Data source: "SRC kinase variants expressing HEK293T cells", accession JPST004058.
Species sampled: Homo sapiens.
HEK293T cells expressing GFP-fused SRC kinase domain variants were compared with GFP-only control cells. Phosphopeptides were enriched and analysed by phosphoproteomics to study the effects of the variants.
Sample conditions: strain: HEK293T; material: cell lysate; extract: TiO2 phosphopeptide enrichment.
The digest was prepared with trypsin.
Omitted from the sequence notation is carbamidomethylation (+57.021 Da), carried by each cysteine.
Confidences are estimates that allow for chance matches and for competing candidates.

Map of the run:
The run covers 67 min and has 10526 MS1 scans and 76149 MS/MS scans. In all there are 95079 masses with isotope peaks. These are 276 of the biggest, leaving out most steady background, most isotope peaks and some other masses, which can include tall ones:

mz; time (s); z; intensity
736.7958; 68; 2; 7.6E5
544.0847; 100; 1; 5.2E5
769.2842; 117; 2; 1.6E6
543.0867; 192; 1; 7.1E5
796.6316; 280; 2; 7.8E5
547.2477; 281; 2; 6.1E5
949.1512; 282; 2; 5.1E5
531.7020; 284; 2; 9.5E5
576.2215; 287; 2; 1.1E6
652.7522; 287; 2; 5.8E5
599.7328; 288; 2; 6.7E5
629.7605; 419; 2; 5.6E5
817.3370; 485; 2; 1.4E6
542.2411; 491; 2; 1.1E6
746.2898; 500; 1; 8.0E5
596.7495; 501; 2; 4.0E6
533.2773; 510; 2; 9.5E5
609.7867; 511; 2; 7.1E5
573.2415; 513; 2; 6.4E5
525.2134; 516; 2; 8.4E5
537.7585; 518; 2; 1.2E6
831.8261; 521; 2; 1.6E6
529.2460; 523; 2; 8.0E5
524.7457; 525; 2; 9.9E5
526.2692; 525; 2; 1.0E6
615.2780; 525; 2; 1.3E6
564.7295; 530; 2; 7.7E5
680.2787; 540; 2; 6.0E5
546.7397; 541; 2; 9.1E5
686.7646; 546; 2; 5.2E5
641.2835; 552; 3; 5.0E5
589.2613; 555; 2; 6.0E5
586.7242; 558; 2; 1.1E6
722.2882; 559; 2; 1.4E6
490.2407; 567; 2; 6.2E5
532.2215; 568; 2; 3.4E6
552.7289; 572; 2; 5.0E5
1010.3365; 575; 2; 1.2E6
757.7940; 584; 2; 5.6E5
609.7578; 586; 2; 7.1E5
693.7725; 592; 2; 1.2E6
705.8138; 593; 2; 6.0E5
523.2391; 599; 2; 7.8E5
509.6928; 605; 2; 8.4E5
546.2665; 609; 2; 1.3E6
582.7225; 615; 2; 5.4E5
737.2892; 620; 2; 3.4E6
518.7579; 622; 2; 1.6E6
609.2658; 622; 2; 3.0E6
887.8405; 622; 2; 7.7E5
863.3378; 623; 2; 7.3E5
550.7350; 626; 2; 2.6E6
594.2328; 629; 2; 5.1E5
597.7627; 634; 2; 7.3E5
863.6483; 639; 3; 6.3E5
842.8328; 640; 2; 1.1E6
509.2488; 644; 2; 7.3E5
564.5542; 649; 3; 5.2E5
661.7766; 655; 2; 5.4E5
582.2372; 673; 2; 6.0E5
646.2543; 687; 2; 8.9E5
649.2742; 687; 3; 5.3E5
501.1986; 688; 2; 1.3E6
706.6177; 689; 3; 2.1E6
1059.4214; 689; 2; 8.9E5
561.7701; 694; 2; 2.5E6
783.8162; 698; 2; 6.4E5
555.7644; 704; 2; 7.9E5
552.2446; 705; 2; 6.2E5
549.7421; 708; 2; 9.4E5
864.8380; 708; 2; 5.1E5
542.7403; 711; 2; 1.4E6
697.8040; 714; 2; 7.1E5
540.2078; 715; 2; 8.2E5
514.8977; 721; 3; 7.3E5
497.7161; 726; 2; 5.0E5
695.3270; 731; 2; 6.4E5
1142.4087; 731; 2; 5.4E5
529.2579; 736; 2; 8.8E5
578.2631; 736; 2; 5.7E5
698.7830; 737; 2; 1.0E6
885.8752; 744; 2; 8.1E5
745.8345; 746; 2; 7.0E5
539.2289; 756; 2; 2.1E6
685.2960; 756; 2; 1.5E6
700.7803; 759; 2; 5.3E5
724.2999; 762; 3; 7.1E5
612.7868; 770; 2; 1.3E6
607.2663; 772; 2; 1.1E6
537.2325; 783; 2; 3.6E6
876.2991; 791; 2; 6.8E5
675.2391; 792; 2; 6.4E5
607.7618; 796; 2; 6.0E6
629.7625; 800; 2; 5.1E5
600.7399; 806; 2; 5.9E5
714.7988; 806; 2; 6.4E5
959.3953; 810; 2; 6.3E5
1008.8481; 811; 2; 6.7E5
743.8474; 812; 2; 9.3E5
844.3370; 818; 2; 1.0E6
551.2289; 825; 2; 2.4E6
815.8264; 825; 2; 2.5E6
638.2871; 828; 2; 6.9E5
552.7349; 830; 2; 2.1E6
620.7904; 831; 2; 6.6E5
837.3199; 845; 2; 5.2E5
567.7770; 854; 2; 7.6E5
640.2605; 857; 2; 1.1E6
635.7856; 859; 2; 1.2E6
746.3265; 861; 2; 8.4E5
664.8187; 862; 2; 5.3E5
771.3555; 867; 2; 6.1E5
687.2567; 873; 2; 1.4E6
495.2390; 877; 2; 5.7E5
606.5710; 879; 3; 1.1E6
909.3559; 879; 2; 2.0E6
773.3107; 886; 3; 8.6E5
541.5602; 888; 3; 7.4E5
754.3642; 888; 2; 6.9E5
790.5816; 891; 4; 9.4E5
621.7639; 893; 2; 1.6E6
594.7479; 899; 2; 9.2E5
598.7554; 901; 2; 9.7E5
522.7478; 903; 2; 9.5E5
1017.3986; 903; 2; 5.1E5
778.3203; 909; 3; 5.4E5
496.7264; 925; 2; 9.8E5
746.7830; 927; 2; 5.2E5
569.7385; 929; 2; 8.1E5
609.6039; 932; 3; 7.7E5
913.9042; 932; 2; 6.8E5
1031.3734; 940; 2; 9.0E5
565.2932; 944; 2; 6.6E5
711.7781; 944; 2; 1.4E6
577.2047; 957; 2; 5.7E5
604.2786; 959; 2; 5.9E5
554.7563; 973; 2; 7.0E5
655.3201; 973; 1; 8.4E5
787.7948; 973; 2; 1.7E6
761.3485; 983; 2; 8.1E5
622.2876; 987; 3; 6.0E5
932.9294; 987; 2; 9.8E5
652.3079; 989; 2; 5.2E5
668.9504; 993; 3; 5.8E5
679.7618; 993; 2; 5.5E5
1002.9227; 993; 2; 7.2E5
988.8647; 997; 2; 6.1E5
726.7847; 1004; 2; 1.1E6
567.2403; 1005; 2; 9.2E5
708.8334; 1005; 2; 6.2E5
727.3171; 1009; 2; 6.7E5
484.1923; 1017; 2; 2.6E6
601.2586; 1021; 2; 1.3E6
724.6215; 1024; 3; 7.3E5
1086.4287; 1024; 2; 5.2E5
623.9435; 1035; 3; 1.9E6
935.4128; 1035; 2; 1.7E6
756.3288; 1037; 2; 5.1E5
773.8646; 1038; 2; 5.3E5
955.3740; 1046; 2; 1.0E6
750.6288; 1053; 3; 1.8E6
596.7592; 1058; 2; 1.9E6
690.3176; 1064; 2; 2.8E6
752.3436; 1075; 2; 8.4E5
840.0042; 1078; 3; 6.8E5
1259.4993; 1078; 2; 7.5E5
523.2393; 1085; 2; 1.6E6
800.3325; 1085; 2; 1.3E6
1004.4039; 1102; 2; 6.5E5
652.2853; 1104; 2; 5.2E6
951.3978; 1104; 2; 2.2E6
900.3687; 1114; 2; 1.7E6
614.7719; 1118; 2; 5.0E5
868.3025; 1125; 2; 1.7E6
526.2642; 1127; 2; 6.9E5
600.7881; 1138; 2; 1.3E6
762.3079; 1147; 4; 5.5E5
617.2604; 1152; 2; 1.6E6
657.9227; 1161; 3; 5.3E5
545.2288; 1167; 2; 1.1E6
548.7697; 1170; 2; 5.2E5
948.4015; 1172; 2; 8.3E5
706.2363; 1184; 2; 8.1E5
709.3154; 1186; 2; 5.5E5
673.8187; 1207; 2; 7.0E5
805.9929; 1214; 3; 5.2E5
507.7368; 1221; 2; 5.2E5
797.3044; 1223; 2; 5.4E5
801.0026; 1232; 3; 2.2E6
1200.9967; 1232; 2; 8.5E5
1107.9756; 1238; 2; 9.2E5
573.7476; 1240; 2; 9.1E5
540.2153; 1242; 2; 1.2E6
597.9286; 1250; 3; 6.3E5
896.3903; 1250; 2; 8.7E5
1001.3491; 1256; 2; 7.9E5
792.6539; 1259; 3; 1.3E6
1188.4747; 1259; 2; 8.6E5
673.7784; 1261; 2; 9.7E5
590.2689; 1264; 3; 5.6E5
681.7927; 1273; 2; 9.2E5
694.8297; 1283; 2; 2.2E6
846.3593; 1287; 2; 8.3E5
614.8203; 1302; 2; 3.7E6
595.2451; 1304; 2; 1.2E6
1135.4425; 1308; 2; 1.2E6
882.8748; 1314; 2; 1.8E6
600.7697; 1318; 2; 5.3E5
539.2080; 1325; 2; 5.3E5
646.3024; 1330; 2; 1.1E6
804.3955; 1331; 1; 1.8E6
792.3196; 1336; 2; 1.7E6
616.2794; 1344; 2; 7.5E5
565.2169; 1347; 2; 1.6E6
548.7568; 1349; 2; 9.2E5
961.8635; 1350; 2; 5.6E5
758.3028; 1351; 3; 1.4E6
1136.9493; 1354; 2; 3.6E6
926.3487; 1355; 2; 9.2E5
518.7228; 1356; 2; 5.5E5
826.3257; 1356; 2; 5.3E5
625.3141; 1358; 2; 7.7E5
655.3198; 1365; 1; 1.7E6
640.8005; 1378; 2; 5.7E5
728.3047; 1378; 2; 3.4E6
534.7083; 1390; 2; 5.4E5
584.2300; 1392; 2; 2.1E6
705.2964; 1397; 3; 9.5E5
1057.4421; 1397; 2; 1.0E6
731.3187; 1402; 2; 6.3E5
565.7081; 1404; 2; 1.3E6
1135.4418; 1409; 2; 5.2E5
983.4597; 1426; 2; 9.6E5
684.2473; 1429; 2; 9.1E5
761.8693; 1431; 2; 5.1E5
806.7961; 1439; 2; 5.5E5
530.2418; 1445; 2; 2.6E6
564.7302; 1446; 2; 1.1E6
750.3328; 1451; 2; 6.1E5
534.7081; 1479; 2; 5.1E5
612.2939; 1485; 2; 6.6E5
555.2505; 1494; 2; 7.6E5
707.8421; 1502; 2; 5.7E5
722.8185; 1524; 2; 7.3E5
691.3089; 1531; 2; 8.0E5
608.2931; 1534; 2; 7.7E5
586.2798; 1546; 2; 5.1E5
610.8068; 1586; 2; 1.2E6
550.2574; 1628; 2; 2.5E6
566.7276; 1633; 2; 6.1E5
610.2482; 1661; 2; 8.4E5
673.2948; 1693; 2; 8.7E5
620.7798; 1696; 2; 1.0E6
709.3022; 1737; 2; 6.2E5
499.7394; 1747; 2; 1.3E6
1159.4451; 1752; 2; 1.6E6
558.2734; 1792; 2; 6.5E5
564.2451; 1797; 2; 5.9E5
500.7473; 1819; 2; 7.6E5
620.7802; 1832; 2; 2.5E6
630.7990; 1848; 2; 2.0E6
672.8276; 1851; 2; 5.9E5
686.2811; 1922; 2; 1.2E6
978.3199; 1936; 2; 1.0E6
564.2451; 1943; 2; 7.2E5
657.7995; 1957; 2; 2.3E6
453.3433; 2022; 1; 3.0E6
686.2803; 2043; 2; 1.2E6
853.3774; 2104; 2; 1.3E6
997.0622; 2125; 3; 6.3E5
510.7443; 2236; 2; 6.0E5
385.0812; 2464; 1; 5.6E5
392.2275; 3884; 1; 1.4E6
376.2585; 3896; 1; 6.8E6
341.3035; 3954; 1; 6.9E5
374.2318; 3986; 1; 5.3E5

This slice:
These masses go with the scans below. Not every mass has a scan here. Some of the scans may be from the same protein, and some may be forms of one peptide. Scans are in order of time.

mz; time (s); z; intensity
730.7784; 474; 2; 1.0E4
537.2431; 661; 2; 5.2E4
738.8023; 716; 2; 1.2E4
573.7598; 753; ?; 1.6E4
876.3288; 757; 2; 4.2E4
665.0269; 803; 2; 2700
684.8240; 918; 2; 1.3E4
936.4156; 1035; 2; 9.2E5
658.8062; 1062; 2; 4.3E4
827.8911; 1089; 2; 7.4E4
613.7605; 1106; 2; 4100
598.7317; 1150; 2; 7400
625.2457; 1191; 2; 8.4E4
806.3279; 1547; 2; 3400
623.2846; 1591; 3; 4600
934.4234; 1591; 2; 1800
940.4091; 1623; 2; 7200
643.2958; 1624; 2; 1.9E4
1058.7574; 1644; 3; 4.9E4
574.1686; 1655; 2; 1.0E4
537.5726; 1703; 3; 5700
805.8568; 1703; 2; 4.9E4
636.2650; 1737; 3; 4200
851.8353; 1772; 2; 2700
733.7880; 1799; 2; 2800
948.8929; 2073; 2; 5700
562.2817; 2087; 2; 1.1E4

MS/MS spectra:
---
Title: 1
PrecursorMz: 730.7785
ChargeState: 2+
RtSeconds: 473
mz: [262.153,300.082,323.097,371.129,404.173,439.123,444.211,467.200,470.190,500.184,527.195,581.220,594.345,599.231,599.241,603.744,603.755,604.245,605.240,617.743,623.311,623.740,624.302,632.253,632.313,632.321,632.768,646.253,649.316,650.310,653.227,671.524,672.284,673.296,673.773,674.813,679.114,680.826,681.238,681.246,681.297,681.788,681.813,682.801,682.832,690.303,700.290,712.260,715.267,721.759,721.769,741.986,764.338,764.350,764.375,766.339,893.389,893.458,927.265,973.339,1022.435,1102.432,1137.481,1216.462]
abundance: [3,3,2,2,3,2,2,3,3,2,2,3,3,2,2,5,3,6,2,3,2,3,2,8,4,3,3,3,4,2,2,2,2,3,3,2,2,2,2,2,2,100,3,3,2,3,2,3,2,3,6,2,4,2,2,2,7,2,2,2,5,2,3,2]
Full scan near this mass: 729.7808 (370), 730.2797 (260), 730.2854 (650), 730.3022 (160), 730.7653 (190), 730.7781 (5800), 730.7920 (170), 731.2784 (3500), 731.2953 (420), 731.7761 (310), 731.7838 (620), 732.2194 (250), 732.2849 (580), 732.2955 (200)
Best hit: YHS[Phospho]LAPMY[Phospho]YR
ID confidence: very low
Also possible: YHS[Phospho]LAPMYY[Phospho]R (very low)
Positional isomers that this scan does not fully resolve.
Source protein: Ras-related protein Rab-5C (RAB5C, P51148) (or a close relative), if the peptide is right
Explained peaks for the leading candidate:
b_4 581.220
precursor-H3PO4^2 681.788
y_4 712.260
precursor-H2O^2 721.769

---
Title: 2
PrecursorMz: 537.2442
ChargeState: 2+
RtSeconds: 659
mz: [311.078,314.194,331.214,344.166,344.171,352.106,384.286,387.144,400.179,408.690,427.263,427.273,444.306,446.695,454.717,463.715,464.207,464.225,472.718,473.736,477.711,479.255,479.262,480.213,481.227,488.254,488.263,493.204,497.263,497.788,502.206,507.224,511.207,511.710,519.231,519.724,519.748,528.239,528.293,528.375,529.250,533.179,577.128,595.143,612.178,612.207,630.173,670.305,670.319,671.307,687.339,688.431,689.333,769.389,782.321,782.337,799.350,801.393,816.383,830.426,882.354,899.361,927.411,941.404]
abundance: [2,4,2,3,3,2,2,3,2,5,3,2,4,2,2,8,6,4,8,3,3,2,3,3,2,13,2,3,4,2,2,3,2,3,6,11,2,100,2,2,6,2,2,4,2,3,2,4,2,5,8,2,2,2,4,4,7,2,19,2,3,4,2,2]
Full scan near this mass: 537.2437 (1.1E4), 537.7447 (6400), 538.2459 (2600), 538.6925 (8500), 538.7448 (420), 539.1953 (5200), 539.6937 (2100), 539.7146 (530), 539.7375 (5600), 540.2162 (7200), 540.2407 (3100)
Best hit: EQEY[Phospho]IRR
ID confidence: high
Source protein: TRAF2 and NCK-interacting protein kinase (TNIK, Q9UKE5) (or a close relative)
Explained peaks:
y_2-NH3 314.194
y_2 331.214
y_4^2 344.171
b_3 387.144
y_5-NH3^2 400.179
y_5^2 408.690
y_3-NH3 427.273
y_3 444.306
y_6-H2O^2 463.715
y_6-NH3^2 464.207
y_6^2 472.718
precursor-H3PO4^2 488.254
precursor-H2O^2 528.239
b_4-H2O 612.178
b_4 630.173
y_4-NH3 670.305
y_4 687.339
y_5-NH3 799.350
y_5 816.383
b_6-NH3 882.354
b_6 899.361
y_6-NH3 927.411

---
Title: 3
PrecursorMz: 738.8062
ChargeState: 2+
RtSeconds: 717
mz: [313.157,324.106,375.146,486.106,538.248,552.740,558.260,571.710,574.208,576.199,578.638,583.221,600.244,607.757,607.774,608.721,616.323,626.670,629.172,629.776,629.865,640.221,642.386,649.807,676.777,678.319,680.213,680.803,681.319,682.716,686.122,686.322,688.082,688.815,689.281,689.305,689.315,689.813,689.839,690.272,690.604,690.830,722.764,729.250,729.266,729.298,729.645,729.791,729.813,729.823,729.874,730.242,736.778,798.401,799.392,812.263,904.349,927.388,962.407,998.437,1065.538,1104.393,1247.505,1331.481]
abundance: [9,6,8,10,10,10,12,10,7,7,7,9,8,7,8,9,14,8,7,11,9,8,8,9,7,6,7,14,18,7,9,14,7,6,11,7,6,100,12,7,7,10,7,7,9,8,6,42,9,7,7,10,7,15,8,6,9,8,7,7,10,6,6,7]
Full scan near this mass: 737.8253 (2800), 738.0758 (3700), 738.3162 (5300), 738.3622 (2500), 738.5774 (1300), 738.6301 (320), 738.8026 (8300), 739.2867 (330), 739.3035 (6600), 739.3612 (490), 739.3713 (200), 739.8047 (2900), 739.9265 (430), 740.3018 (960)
Best hit: S[Phospho]ASSEHPPGPSESK
ID confidence: very low
Also possible: SASS[Phospho]EHPPGPSESK (very low); SAS[Phospho]SEHPPGPSESK (very low)
Positional isomers that this scan does not fully resolve.
Source protein: Pleckstrin homology domain-containing family A member 1 (PLEKHA1, Q9HB21), if the peptide is right
Explained peaks for the leading candidate:
precursor-H3PO4^2 689.813
precursor-H2O^2 729.791
y_8 798.401

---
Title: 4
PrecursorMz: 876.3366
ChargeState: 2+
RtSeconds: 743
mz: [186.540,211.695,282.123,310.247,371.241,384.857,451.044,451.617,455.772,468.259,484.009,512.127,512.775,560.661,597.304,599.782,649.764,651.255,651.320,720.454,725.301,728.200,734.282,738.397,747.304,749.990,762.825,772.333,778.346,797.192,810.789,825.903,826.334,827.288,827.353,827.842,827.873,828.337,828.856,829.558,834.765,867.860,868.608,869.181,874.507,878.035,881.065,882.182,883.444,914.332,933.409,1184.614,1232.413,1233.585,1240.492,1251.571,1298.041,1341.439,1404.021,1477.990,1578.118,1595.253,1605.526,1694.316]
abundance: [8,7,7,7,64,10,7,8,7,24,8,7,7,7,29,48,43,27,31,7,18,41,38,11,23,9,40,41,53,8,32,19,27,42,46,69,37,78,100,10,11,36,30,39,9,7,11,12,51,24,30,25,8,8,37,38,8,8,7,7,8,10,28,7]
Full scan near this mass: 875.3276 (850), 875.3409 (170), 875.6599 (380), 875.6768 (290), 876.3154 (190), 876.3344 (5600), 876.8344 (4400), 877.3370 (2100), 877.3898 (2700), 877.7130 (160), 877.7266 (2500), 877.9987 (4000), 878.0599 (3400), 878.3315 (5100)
Best hit: not identified

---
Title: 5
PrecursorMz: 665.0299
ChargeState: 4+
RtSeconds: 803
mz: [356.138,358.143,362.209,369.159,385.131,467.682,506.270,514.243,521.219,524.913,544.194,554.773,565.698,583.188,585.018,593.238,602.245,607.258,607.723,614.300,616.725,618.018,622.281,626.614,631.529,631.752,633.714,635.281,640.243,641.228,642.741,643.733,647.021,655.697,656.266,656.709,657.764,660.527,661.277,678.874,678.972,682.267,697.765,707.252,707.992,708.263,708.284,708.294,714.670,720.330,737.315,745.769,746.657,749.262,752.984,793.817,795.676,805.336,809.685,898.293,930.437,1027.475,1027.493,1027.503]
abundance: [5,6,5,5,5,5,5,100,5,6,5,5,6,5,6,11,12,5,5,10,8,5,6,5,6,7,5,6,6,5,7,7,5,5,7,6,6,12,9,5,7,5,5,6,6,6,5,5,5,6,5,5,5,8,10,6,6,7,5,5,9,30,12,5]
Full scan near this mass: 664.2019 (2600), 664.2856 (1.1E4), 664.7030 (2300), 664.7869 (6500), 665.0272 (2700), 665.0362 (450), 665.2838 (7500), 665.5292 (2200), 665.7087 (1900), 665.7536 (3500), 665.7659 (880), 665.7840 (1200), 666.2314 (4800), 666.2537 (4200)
Best hit: GNTES[Phospho]KTDGDDTETVPSEQSHASGK
ID confidence: low
Also possible: GNTESKT[Phospho]DGDDTETVPSEQSHASGK (very low); GNT[Phospho]ESKTDGDDTETVPSEQSHASGK (very low); GNTESKTDGDDT[Phospho]ETVPSEQSHASGK (very low)
Positional isomers that this scan does not fully resolve.
Source protein: Ribosome quality control complex subunit TCF25 (TCF25, Q9BQ70)
Explained peaks for the leading candidate:
y_4 362.209
b_4-NH3 385.131
y_10^2 514.243
y_15^3 524.913
y_11-H2O^2 554.773
b_12-H3PO4^2 602.245
y_12^2 614.300
precursor-H2O^4 660.527
b_13-NH3^2 707.252
y_14-H2O^2 720.330
y_22^3 795.676
y_9 930.437
y_10 1027.475

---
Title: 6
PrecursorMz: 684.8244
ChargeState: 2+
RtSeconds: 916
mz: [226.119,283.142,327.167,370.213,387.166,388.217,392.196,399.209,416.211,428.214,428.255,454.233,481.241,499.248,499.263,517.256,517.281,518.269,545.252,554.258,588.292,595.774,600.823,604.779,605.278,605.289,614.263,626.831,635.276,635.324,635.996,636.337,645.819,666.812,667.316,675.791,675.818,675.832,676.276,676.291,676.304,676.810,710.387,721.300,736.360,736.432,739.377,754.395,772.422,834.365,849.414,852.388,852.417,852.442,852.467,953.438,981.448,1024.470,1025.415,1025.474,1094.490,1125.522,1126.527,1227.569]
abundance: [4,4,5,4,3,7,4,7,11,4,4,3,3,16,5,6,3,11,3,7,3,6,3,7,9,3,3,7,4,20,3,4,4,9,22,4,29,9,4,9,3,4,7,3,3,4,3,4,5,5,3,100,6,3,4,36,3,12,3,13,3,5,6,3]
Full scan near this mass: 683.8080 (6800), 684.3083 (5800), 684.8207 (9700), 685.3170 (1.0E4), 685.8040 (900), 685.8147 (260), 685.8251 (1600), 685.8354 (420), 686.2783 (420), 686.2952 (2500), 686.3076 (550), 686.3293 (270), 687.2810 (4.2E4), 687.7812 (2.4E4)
Best hit: AATTATPAATTS[Phospho]PK
ID confidence: medium
Also possible: AATTATPAATT[Phospho]SPK (very low); AATTATPAAT[Phospho]TSPK (very low)
Positional isomers that this scan does not fully resolve.
Source protein: Ras-responsive element-binding protein 1 (RREB1, Q92766)
Explained peaks for the leading candidate:
b_3-H2O 226.119
b_4-H2O 327.167
a_5 388.217
b_5 416.211
b_6-H2O 499.248
b_6 517.256
y_11-H2O^2 554.258
y_12-H2O^2 604.779
y_12-NH3^2 605.278
precursor-H2O^2 675.818
precursor-NH3^2 676.304
precursor-NH3^2 iso1 676.810
y_8-H2O 834.365
y_8 852.388
y_9 953.438
y_10 1024.470
y_10 iso1 1025.474
y_11 1125.522
y_11 iso1 1126.527

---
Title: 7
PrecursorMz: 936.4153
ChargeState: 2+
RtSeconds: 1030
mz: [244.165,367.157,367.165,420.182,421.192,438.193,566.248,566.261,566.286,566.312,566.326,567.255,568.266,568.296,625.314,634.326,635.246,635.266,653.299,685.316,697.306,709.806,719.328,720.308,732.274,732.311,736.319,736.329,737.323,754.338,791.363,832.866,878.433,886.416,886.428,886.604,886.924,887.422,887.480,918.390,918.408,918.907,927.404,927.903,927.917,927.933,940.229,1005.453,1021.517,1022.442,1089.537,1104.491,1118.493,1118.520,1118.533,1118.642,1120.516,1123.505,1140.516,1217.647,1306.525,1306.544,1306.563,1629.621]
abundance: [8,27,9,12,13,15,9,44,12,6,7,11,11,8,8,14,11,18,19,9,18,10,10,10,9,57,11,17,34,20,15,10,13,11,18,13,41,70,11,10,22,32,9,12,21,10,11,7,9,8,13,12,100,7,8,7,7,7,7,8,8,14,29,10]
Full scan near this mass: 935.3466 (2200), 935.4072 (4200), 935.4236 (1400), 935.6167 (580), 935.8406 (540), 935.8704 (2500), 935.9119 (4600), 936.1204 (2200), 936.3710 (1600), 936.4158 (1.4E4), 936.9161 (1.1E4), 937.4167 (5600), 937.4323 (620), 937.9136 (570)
Best hit: [Gln->pyro-Glu]-QPASAQSTPSTTPHSS[Phospho]PK
ID confidence: low
Also possible: [Gln->pyro-Glu]-QPASAQSTPSTTPHS[Phospho]SPK (very low)
Positional isomers that this scan does not fully resolve.
Source protein: Putative monooxygenase p33MONOX (KIAA1191, Q96A73)
Explained peaks for the leading candidate:
y_2 244.165
b_4 367.165
b_5-H2O 420.182
b_5 438.193
b_6 566.261
y_6-H3PO4 634.326
y_5 635.246
b_7-H2O 635.266
b_7 653.299
y_6 732.311
b_8-H2O 736.329
b_8-NH3 737.323
b_8 754.338
precursor-H3PO4^2 887.422
precursor-H2O^2 927.404
precursor-NH3^2 927.903
b_11-NH3 1022.442
y_10 1118.493
b_12-NH3 1123.505
b_12 1140.516
y_12 1306.563

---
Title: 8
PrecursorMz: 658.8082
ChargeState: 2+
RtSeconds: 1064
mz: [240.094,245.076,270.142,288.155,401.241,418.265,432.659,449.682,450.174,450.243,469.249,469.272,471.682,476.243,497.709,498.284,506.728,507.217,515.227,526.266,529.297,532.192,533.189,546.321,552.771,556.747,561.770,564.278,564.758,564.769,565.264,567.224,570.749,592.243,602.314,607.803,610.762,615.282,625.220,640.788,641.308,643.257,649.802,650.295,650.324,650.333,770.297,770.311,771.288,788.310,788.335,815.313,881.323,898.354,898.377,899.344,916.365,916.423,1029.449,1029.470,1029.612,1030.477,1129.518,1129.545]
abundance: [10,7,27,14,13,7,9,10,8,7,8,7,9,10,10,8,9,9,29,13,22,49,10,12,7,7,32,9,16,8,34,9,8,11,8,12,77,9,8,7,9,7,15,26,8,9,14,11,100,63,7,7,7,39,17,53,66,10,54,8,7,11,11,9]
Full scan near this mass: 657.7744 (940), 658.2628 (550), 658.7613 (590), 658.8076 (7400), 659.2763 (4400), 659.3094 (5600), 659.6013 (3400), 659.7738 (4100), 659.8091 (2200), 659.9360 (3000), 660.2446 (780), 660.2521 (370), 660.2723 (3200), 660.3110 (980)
Best hit: STVLQQQY[Phospho]NR
ID confidence: high
Source protein: Talin-1 (TLN1, Q9Y490)
Explained peaks:
b_3-H2O 270.142
b_3 288.155
b_4 401.241
y_6-NH3^2 450.174
internal VLQQ 469.272
y_7^2 515.227
b_5 529.297
y_3 532.192
y_8^2 564.758
y_9^2 615.282
precursor-H2O^2 649.802
precursor-NH3^2 650.295
y_5-NH3 771.288
y_5 788.310
y_6-NH3 899.344
y_6 916.365
y_7 1029.449

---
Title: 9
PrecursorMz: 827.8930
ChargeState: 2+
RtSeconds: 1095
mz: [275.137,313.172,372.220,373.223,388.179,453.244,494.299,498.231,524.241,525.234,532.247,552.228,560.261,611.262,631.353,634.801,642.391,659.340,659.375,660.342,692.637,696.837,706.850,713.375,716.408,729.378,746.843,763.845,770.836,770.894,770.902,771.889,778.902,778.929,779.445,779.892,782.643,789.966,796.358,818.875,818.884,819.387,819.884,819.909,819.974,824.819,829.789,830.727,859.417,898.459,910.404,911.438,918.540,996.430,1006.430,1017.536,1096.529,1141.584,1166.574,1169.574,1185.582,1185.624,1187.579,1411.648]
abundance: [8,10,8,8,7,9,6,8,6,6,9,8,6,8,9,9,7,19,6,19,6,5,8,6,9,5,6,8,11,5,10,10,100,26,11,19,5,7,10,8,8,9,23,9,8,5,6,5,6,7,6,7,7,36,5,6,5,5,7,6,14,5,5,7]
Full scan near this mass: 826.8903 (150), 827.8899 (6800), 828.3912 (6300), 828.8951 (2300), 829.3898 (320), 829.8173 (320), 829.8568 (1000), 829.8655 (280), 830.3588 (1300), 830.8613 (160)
Best hit: no reliable match

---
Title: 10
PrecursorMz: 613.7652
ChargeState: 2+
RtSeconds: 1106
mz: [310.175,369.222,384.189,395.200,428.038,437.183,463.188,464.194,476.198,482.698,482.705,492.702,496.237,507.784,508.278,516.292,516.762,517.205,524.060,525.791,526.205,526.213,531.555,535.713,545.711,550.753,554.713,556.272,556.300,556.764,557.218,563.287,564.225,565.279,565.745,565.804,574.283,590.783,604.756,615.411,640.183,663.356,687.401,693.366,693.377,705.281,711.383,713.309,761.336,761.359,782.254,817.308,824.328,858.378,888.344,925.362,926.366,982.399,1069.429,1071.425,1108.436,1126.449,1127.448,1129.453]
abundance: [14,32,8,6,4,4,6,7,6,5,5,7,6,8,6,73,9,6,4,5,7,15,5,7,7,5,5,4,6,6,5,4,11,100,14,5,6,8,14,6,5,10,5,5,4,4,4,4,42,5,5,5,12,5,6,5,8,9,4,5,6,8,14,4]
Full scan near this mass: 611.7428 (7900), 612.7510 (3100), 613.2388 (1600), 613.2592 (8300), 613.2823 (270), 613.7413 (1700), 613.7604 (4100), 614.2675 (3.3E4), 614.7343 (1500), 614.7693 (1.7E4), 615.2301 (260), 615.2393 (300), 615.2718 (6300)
Best hit: VGSGTY[Phospho]GDVYK selected as M+1
ID confidence: fairly high
Source protein: Mitogen-activated protein kinase kinase kinase kinase 5 (MAP4K5, Q9Y4K4)
Explained peaks:
y_2 310.175
b_5-H2O 384.189
y_7^2 463.188
y_8-H2O^2 482.698
y_9-H2O^2 526.213
y_10-H2O^2 554.713
y_5-H2O 563.287
precursor-NH3^2 604.756
y_6 824.328
y_7 925.362
y_7 iso1 926.366
y_8 982.399
y_9 1069.429
y_10-H2O 1108.436
y_10 1126.449
y_10 iso1 1127.448

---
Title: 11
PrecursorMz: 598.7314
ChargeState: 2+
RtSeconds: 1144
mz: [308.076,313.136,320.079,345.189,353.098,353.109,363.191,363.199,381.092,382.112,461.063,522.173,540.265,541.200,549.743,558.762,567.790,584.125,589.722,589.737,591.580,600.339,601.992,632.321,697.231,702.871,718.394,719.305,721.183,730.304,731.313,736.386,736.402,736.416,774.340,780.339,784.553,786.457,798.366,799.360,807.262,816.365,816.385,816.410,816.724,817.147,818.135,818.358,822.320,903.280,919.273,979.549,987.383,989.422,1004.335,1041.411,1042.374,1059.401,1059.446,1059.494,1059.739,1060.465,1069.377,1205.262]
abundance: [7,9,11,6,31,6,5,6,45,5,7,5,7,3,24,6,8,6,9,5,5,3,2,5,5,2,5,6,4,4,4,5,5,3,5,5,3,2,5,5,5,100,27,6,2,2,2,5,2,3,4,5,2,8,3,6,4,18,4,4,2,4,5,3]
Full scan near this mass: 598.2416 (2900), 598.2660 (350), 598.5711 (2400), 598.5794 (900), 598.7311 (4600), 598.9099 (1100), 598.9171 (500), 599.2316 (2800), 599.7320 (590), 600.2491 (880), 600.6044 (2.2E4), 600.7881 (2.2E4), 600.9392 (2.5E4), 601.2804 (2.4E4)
Best hit: HY[Phospho]PY[Phospho]ISTR
ID confidence: high
Source protein: Syntaxin-binding protein 1 (STXBP1, P61764)
Explained peaks:
y_3-H2O 345.189
a_2 353.098
y_3 363.199
b_2 381.092
precursor-H3PO4^2 549.743
precursor-H2O^2 589.722
y_5 719.305
b_4 721.183
y_6-H2O 798.366
y_6 816.365
b_6-H2O 903.280
b_7-H2O 1004.335
y_7-NH3 1042.374
y_7 1059.401

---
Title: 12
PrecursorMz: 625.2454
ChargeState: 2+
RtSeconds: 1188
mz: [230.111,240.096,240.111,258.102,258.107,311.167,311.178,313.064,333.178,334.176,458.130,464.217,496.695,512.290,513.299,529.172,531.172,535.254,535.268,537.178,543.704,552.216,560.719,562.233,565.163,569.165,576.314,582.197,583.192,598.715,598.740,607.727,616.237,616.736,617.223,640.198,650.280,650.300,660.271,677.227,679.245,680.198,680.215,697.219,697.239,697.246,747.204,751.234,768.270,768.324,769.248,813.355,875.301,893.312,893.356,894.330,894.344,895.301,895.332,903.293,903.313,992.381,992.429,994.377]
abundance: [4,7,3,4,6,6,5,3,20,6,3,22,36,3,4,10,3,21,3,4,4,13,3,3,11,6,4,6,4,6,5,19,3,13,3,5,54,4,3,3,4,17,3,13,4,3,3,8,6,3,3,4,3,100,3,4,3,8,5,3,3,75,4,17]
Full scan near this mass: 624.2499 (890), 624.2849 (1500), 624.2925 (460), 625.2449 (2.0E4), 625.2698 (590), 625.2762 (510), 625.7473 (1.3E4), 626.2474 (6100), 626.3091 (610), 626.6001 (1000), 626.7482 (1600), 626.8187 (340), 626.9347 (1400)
Best hit: EQVY[Phospho]DAMGEK
ID confidence: high
Source protein: Nuclear autoantigenic sperm protein (NASP, P49321)
Explained peaks:
a_2 230.111
b_2-H2O 240.096
b_2 258.107
y_3 333.178
internal VY[Phospho]D 458.130
y_4 464.217
y_8^2 496.695
internal VY[Phospho]DA 529.172
y_5 535.254
y_9-NH3^2 552.216
y_9^2 560.719
b_4-H2O 582.197
precursor-H2O^2 616.237
precursor-NH3^2 616.736
y_6 650.280
b_5-H2O 697.219
b_6-H2O 768.270
b_6-NH3 769.248
y_7-H2O 875.301
y_7 893.312
y_8 992.381

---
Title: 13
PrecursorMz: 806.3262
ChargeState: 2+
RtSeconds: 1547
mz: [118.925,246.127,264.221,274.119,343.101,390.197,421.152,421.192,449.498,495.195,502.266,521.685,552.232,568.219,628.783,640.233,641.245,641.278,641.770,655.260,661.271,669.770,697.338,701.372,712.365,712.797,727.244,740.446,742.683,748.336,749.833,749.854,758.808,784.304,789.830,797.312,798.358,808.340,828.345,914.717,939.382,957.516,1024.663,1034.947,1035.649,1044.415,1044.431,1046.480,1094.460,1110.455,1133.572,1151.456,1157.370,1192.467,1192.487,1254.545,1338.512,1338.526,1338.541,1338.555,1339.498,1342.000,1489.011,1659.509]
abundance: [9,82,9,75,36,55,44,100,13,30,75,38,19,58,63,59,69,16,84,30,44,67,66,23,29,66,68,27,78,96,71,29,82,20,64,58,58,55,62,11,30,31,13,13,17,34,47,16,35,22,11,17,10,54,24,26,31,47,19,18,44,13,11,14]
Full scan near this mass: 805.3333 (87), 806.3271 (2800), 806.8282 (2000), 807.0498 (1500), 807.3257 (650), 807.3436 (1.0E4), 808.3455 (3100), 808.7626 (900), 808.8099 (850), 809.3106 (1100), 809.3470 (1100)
Best hit: CIFM[Oxidation]SETQSSPT[Phospho]K
ID confidence: low
Also possible: CIFM[Oxidation]SETQSS[Phospho]PTK (low); CIFM[Oxidation]SETQS[Phospho]SPTK (very low)
Positional isomers that this scan does not fully resolve.
Source protein: E3 SUMO-protein ligase PIAS2 (PIAS2, O75928)
Explained peaks for the leading candidate:
a_2 246.127
b_2 274.119
b_3 421.192
y_4-NH3 495.195
b_4 568.219
b_5 655.260
y_11^2 669.770
b_6 784.304
precursor-H2O^2 797.312
y_7 828.345
y_8-H2O 939.382
y_9 1044.431
y_11 1338.526

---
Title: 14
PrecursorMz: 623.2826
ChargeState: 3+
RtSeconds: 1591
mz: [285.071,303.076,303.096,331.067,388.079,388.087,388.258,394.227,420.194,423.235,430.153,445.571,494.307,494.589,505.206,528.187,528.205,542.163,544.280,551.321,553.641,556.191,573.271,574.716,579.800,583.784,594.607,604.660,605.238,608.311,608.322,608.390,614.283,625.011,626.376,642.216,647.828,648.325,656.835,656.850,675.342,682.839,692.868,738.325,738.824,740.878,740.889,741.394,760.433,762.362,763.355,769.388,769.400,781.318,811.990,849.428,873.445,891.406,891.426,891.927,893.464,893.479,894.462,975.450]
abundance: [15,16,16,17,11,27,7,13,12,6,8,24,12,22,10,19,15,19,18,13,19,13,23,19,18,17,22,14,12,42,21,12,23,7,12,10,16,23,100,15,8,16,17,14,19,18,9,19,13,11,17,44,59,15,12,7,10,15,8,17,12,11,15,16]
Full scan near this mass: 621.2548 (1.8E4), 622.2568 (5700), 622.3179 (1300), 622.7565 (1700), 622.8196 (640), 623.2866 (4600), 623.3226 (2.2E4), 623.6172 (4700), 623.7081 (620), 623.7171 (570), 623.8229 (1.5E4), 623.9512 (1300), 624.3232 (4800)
Best hit: SY[Phospho]GPAPGAGHVQDYGALK
ID confidence: high
Source protein: Isoform 2 of Aminoacyl tRNA synthase complex-interacting multifunctional protein 2 (AIMP2, Q13155-2)
Explained peaks:
a_2 303.076
b_2 331.067
b_3 388.087
y_4 388.258
a_5 528.187
y_10^2 544.280
y_5 551.321
b_5 556.191
y_11^2 579.800
y_12^2 608.311
y_13-H2O^2 647.828
y_6-H2O 648.325
y_13^2 656.835
y_15^2 740.878
y_16^2 769.388
y_8 893.479

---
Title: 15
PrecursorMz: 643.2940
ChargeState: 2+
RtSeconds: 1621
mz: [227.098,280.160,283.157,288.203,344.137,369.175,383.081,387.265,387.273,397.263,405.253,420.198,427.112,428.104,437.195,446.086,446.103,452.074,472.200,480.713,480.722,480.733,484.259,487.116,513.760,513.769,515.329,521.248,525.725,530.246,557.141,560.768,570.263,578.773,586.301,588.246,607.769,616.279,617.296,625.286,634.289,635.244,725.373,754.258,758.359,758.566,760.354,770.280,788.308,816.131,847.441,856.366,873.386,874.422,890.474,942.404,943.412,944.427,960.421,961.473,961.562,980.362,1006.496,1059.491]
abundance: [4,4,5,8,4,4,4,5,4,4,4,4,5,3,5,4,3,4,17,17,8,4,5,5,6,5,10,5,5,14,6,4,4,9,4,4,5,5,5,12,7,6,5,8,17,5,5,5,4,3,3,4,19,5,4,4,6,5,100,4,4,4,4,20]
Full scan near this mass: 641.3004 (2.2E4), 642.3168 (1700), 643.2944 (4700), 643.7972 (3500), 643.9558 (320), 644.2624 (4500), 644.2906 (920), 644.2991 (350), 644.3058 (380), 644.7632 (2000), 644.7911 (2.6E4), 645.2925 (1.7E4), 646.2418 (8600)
Best hit: EPVSDY[Phospho]QVLR
ID confidence: high
Source protein: Transcription initiation factor TFIID subunit 8 (TAF8, Q7Z7C8)
Explained peaks:
y_2 288.203
y_3 387.273
y_6^2 437.195
y_7-NH3^2 472.200
y_7^2 480.713
y_4 515.329
y_8^2 530.246
y_9-NH3^2 570.263
y_9^2 578.773
precursor-H2O^2 634.289
y_5 758.359
internal PVSDY[Phospho]Q 770.280
y_6-NH3 856.366
y_6 873.386
y_7-H2O 942.404
y_7 960.421
y_8 1059.491

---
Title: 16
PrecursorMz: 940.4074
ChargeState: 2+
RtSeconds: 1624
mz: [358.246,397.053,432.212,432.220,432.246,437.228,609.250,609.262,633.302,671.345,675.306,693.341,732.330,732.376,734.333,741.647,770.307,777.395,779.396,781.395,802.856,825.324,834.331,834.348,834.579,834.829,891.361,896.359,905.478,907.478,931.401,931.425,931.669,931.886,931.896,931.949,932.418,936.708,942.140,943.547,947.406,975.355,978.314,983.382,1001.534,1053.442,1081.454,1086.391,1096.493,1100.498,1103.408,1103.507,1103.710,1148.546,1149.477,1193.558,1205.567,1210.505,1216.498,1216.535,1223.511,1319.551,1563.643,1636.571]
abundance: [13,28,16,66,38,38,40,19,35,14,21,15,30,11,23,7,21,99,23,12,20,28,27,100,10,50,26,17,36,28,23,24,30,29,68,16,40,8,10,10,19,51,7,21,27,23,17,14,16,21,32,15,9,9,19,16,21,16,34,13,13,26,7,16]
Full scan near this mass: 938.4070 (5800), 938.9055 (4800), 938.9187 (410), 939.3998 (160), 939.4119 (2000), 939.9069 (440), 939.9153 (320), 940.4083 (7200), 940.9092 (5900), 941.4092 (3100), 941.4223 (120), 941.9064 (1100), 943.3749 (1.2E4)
Best hit: VIQCYIQY[Phospho]GNEEQR
ID confidence: high
Source protein: Pumilio homolog 3 (PUM3, Q15397)
Explained peaks:
y_3 432.220
y_5 675.306
y_6 732.330
y_11^2 770.307
b_6 777.395
y_12-H2O^2 825.324
y_12^2 834.331
y_12^2 iso1 834.829
precursor-H2O^2 931.401
precursor-NH3^2 931.896
y_7 975.355
y_8-NH3 1086.391
y_8 1103.408
y_9 1216.498
b_10 1319.551

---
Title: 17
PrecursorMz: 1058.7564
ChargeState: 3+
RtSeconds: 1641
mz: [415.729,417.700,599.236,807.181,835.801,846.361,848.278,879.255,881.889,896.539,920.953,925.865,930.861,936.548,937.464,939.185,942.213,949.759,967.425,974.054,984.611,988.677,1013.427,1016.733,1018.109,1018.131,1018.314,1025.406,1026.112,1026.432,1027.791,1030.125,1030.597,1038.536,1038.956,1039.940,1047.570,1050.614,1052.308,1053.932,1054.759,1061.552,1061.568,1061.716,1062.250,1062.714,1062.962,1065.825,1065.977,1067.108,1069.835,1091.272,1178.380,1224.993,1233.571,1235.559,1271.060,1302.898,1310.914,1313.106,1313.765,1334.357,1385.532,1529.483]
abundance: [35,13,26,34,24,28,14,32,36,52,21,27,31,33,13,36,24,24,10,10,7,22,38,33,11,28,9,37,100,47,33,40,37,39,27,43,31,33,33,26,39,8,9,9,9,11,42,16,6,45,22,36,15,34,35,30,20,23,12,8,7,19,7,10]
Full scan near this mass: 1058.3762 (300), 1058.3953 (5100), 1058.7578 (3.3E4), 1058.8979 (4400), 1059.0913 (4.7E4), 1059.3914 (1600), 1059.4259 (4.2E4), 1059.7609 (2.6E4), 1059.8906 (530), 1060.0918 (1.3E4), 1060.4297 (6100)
Best hit: unassigned

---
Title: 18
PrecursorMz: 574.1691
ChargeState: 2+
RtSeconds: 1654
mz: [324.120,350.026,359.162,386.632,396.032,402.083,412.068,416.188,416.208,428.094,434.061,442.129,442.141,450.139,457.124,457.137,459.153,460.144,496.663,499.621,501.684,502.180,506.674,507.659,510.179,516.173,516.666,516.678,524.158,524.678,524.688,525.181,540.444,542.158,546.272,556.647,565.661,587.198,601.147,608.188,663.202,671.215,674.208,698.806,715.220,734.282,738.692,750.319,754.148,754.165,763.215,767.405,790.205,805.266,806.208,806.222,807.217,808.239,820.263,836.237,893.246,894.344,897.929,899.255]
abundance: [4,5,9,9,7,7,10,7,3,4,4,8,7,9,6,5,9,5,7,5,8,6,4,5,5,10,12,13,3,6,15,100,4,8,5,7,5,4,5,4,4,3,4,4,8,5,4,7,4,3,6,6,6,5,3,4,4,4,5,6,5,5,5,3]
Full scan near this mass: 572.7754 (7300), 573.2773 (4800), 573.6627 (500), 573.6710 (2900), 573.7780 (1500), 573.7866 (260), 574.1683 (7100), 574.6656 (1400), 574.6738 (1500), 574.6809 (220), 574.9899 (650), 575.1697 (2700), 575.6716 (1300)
Best hit: unidentified

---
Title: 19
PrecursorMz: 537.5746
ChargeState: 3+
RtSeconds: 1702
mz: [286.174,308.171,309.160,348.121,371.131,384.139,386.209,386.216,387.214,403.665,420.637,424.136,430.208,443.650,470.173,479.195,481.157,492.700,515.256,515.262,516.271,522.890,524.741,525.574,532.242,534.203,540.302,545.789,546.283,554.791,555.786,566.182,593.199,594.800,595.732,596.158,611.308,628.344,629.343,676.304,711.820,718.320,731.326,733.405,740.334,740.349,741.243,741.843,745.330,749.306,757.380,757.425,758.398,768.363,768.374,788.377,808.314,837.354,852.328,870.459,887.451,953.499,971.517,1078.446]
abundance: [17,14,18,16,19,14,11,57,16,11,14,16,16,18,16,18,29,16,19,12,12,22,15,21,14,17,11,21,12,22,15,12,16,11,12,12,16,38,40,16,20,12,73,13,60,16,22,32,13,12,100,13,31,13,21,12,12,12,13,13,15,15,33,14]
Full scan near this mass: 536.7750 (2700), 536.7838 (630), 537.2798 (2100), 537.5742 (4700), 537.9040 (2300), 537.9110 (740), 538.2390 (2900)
Best hit: MGAY[Phospho]HTIELEPNR
ID confidence: high
Source protein: Protein pelota homolog (PELO, Q9BRX2)
Explained peaks:
b_6^2 371.131
y_3 386.216
y_4 515.256
y_9-H2O^2 545.789
y_9-NH3^2 546.283
y_9^2 554.791
y_5-NH3 611.308
y_5 628.344
y_10^2 676.304
y_11^2 711.820
y_12-H2O^2 731.326
y_12^2 740.334
y_6-NH3 740.349
b_6 741.243
y_6 757.380
y_7 870.459
y_8-H2O 953.499
y_8 971.517
b_9-H2O 1078.446

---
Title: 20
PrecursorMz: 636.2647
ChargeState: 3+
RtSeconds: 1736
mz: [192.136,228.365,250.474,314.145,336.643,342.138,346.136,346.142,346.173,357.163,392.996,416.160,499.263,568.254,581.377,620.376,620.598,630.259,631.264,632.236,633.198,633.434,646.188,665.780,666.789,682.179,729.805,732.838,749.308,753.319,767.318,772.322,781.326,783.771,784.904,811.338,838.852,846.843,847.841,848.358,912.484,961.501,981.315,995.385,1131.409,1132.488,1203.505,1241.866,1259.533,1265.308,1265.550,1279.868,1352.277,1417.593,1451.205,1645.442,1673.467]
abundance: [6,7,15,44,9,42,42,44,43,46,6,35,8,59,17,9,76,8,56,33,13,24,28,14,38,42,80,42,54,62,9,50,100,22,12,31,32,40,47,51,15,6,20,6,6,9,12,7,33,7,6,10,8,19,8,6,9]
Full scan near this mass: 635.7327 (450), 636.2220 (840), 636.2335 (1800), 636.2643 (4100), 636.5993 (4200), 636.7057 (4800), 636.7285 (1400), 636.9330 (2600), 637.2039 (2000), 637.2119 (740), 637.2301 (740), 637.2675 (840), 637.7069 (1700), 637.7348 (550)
Best hit: DVMGSSAGAGSGEFHVY[Phospho]R
ID confidence: fairly high
Source protein: PRKR-interacting protein 1 (PRKRIP1, Q9H875)
Explained peaks:
b_3 346.142
y_11^2 630.259
y_12^2 665.780
y_15-H2O^2 772.322
y_15^2 781.326
y_16^2 846.843
y_11 1259.533
y_13 1417.593

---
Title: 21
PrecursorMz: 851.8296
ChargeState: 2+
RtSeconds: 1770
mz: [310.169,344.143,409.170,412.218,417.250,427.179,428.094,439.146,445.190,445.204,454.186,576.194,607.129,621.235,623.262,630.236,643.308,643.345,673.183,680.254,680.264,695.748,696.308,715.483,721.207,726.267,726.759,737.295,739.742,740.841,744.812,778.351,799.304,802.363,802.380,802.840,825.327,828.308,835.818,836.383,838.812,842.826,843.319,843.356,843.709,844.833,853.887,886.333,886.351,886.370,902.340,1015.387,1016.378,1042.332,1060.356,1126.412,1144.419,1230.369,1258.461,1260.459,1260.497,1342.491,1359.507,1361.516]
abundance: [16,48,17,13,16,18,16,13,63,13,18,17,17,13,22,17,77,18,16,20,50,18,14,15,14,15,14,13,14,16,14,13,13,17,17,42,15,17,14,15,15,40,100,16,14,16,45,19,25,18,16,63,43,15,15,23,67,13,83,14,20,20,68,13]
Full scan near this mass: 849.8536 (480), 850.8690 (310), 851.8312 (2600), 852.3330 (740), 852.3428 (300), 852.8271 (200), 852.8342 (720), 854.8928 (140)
Best hit: DDITNEEY[Phospho]GEFYK
ID confidence: high
Source protein: Heat shock protein HSP 90-alpha (HSP90AA1, P07900)
Explained peaks:
b_3 344.143
b_4-H2O 427.179
b_4 445.190
y_5 643.308
y_10^2 680.264
b_7-H2O 799.304
precursor-H3PO4^2 802.840
precursor-H2O^2 842.826
precursor-NH3^2 843.319
y_6 886.333
y_7 1015.387
b_8-H2O 1042.332
b_8 1060.356
y_8-H2O 1126.412
y_8 1144.419
y_9 1258.461
y_10-NH3 1342.491
y_10 1359.507

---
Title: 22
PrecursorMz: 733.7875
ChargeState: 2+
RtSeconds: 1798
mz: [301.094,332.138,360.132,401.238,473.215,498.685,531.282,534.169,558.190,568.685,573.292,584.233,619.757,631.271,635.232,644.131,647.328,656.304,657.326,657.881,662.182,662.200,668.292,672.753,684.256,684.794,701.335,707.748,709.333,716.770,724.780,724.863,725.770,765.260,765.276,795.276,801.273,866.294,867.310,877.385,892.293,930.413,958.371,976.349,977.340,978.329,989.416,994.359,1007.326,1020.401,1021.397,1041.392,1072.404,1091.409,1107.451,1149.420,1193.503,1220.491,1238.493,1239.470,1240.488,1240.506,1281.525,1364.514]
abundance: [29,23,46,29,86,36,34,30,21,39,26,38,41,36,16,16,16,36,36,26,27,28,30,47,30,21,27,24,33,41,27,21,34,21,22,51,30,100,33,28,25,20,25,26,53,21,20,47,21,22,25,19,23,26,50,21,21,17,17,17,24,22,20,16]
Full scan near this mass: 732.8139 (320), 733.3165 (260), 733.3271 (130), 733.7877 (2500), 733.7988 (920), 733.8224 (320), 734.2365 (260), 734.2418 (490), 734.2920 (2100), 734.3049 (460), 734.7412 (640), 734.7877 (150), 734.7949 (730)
Best hit: NNMLQTMDY[Phospho]EK
ID confidence: high
Source protein: Zinc finger protein 518A (ZNF518A, Q6AHZ1)
Explained peaks:
a_3 332.138
b_3 360.132
b_4 473.215
y_9^2 619.757
precursor-H3PO4^2 684.794
precursor-H2O^2 724.780
y_5 765.260
y_6 866.294
y_7-H2O 976.349
y_7-NH3 977.340
y_7 994.359
y_8 1107.451
y_9-H2O 1220.491
y_9 1238.493

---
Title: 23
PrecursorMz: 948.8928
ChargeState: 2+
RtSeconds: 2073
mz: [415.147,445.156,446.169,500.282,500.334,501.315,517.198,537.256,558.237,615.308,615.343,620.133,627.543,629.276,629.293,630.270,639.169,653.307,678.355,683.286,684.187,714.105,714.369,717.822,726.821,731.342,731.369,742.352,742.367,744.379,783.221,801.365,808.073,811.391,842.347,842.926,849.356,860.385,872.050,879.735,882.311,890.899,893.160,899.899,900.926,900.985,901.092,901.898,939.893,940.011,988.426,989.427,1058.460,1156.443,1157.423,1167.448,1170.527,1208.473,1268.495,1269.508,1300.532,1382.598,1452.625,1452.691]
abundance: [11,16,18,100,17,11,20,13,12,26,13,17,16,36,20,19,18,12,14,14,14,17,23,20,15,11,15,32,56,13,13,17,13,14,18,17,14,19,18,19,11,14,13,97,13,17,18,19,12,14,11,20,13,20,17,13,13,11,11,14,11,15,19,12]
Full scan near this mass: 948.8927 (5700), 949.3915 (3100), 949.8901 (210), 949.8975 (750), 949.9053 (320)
Best hit: AEDEALLS[Phospho]EEDDPIDR
ID confidence: high
Source protein: Neurogenic locus notch homolog protein 2 (NOTCH2, Q04721)
Explained peaks:
b_4 445.156
y_4 500.282
y_5 615.308
b_6 629.276
a_7 714.369
y_12-H2O^2 717.822
y_12^2 726.821
y_13-H3PO4^2 742.352
b_7 742.367
b_8-H3PO4 811.391
y_7-NH3 842.347
precursor-H3PO4^2 899.899
precursor-H2O^2 939.893
y_8 988.426
b_10 1167.448
y_10-H3PO4 1170.527
y_10 1268.495
y_10 iso1 1269.508
y_12 1452.625

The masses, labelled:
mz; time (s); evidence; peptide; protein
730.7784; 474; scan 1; YHS[Phospho]LAPMY[Phospho]YR (only a guess); RAB5C (or a close relative), if the peptide is right
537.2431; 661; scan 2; EQEY[Phospho]IRR; TNIK (or a close relative)
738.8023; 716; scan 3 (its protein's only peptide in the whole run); S[Phospho]ASSEHPPGPSESK (only a guess); PLEKHA1, if the peptide is right (rests on one peptide)
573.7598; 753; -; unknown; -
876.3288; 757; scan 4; unknown; -
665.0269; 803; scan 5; GNTES[Phospho]KTDGDDTETVPSEQSHASGK (site uncertain); TCF25
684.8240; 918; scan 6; AATTATPAATTS[Phospho]PK (site uncertain); RREB1
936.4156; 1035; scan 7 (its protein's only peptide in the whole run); [Gln->pyro-Glu]-QPASAQSTPSTTPHSS[Phospho]PK (site uncertain); KIAA1191 (rests on one peptide)
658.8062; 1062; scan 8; STVLQQQY[Phospho]NR; TLN1
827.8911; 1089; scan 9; unknown; -
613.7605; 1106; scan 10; VGSGTY[Phospho]GDVYK selected as M+1; MAP4K5
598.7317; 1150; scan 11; HY[Phospho]PY[Phospho]ISTR; STXBP1
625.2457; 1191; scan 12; EQVY[Phospho]DAMGEK; NASP
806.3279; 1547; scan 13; CIFM[Oxidation]SETQSSPT[Phospho]K (site uncertain); PIAS2
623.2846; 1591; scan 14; SY[Phospho]GPAPGAGHVQDYGALK; AIMP2
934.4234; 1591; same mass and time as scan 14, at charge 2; SY[Phospho]GPAPGAGHVQDYGALK; AIMP2
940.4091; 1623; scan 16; VIQCYIQY[Phospho]GNEEQR; PUM3
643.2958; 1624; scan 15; EPVSDY[Phospho]QVLR; TAF8
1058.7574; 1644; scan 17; unknown; -
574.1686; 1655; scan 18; unknown; -
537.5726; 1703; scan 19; MGAY[Phospho]HTIELEPNR; PELO
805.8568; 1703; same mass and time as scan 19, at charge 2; MGAY[Phospho]HTIELEPNR; PELO
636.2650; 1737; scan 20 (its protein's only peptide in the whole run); DVMGSSAGAGSGEFHVY[Phospho]R; PRKRIP1 (rests on one peptide)
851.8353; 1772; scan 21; DDITNEEY[Phospho]GEFYK; HSP90AA1
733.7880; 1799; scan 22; NNMLQTMDY[Phospho]EK; ZNF518A
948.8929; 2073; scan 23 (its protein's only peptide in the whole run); AEDEALLS[Phospho]EEDDPIDR; NOTCH2 (rests on one peptide)
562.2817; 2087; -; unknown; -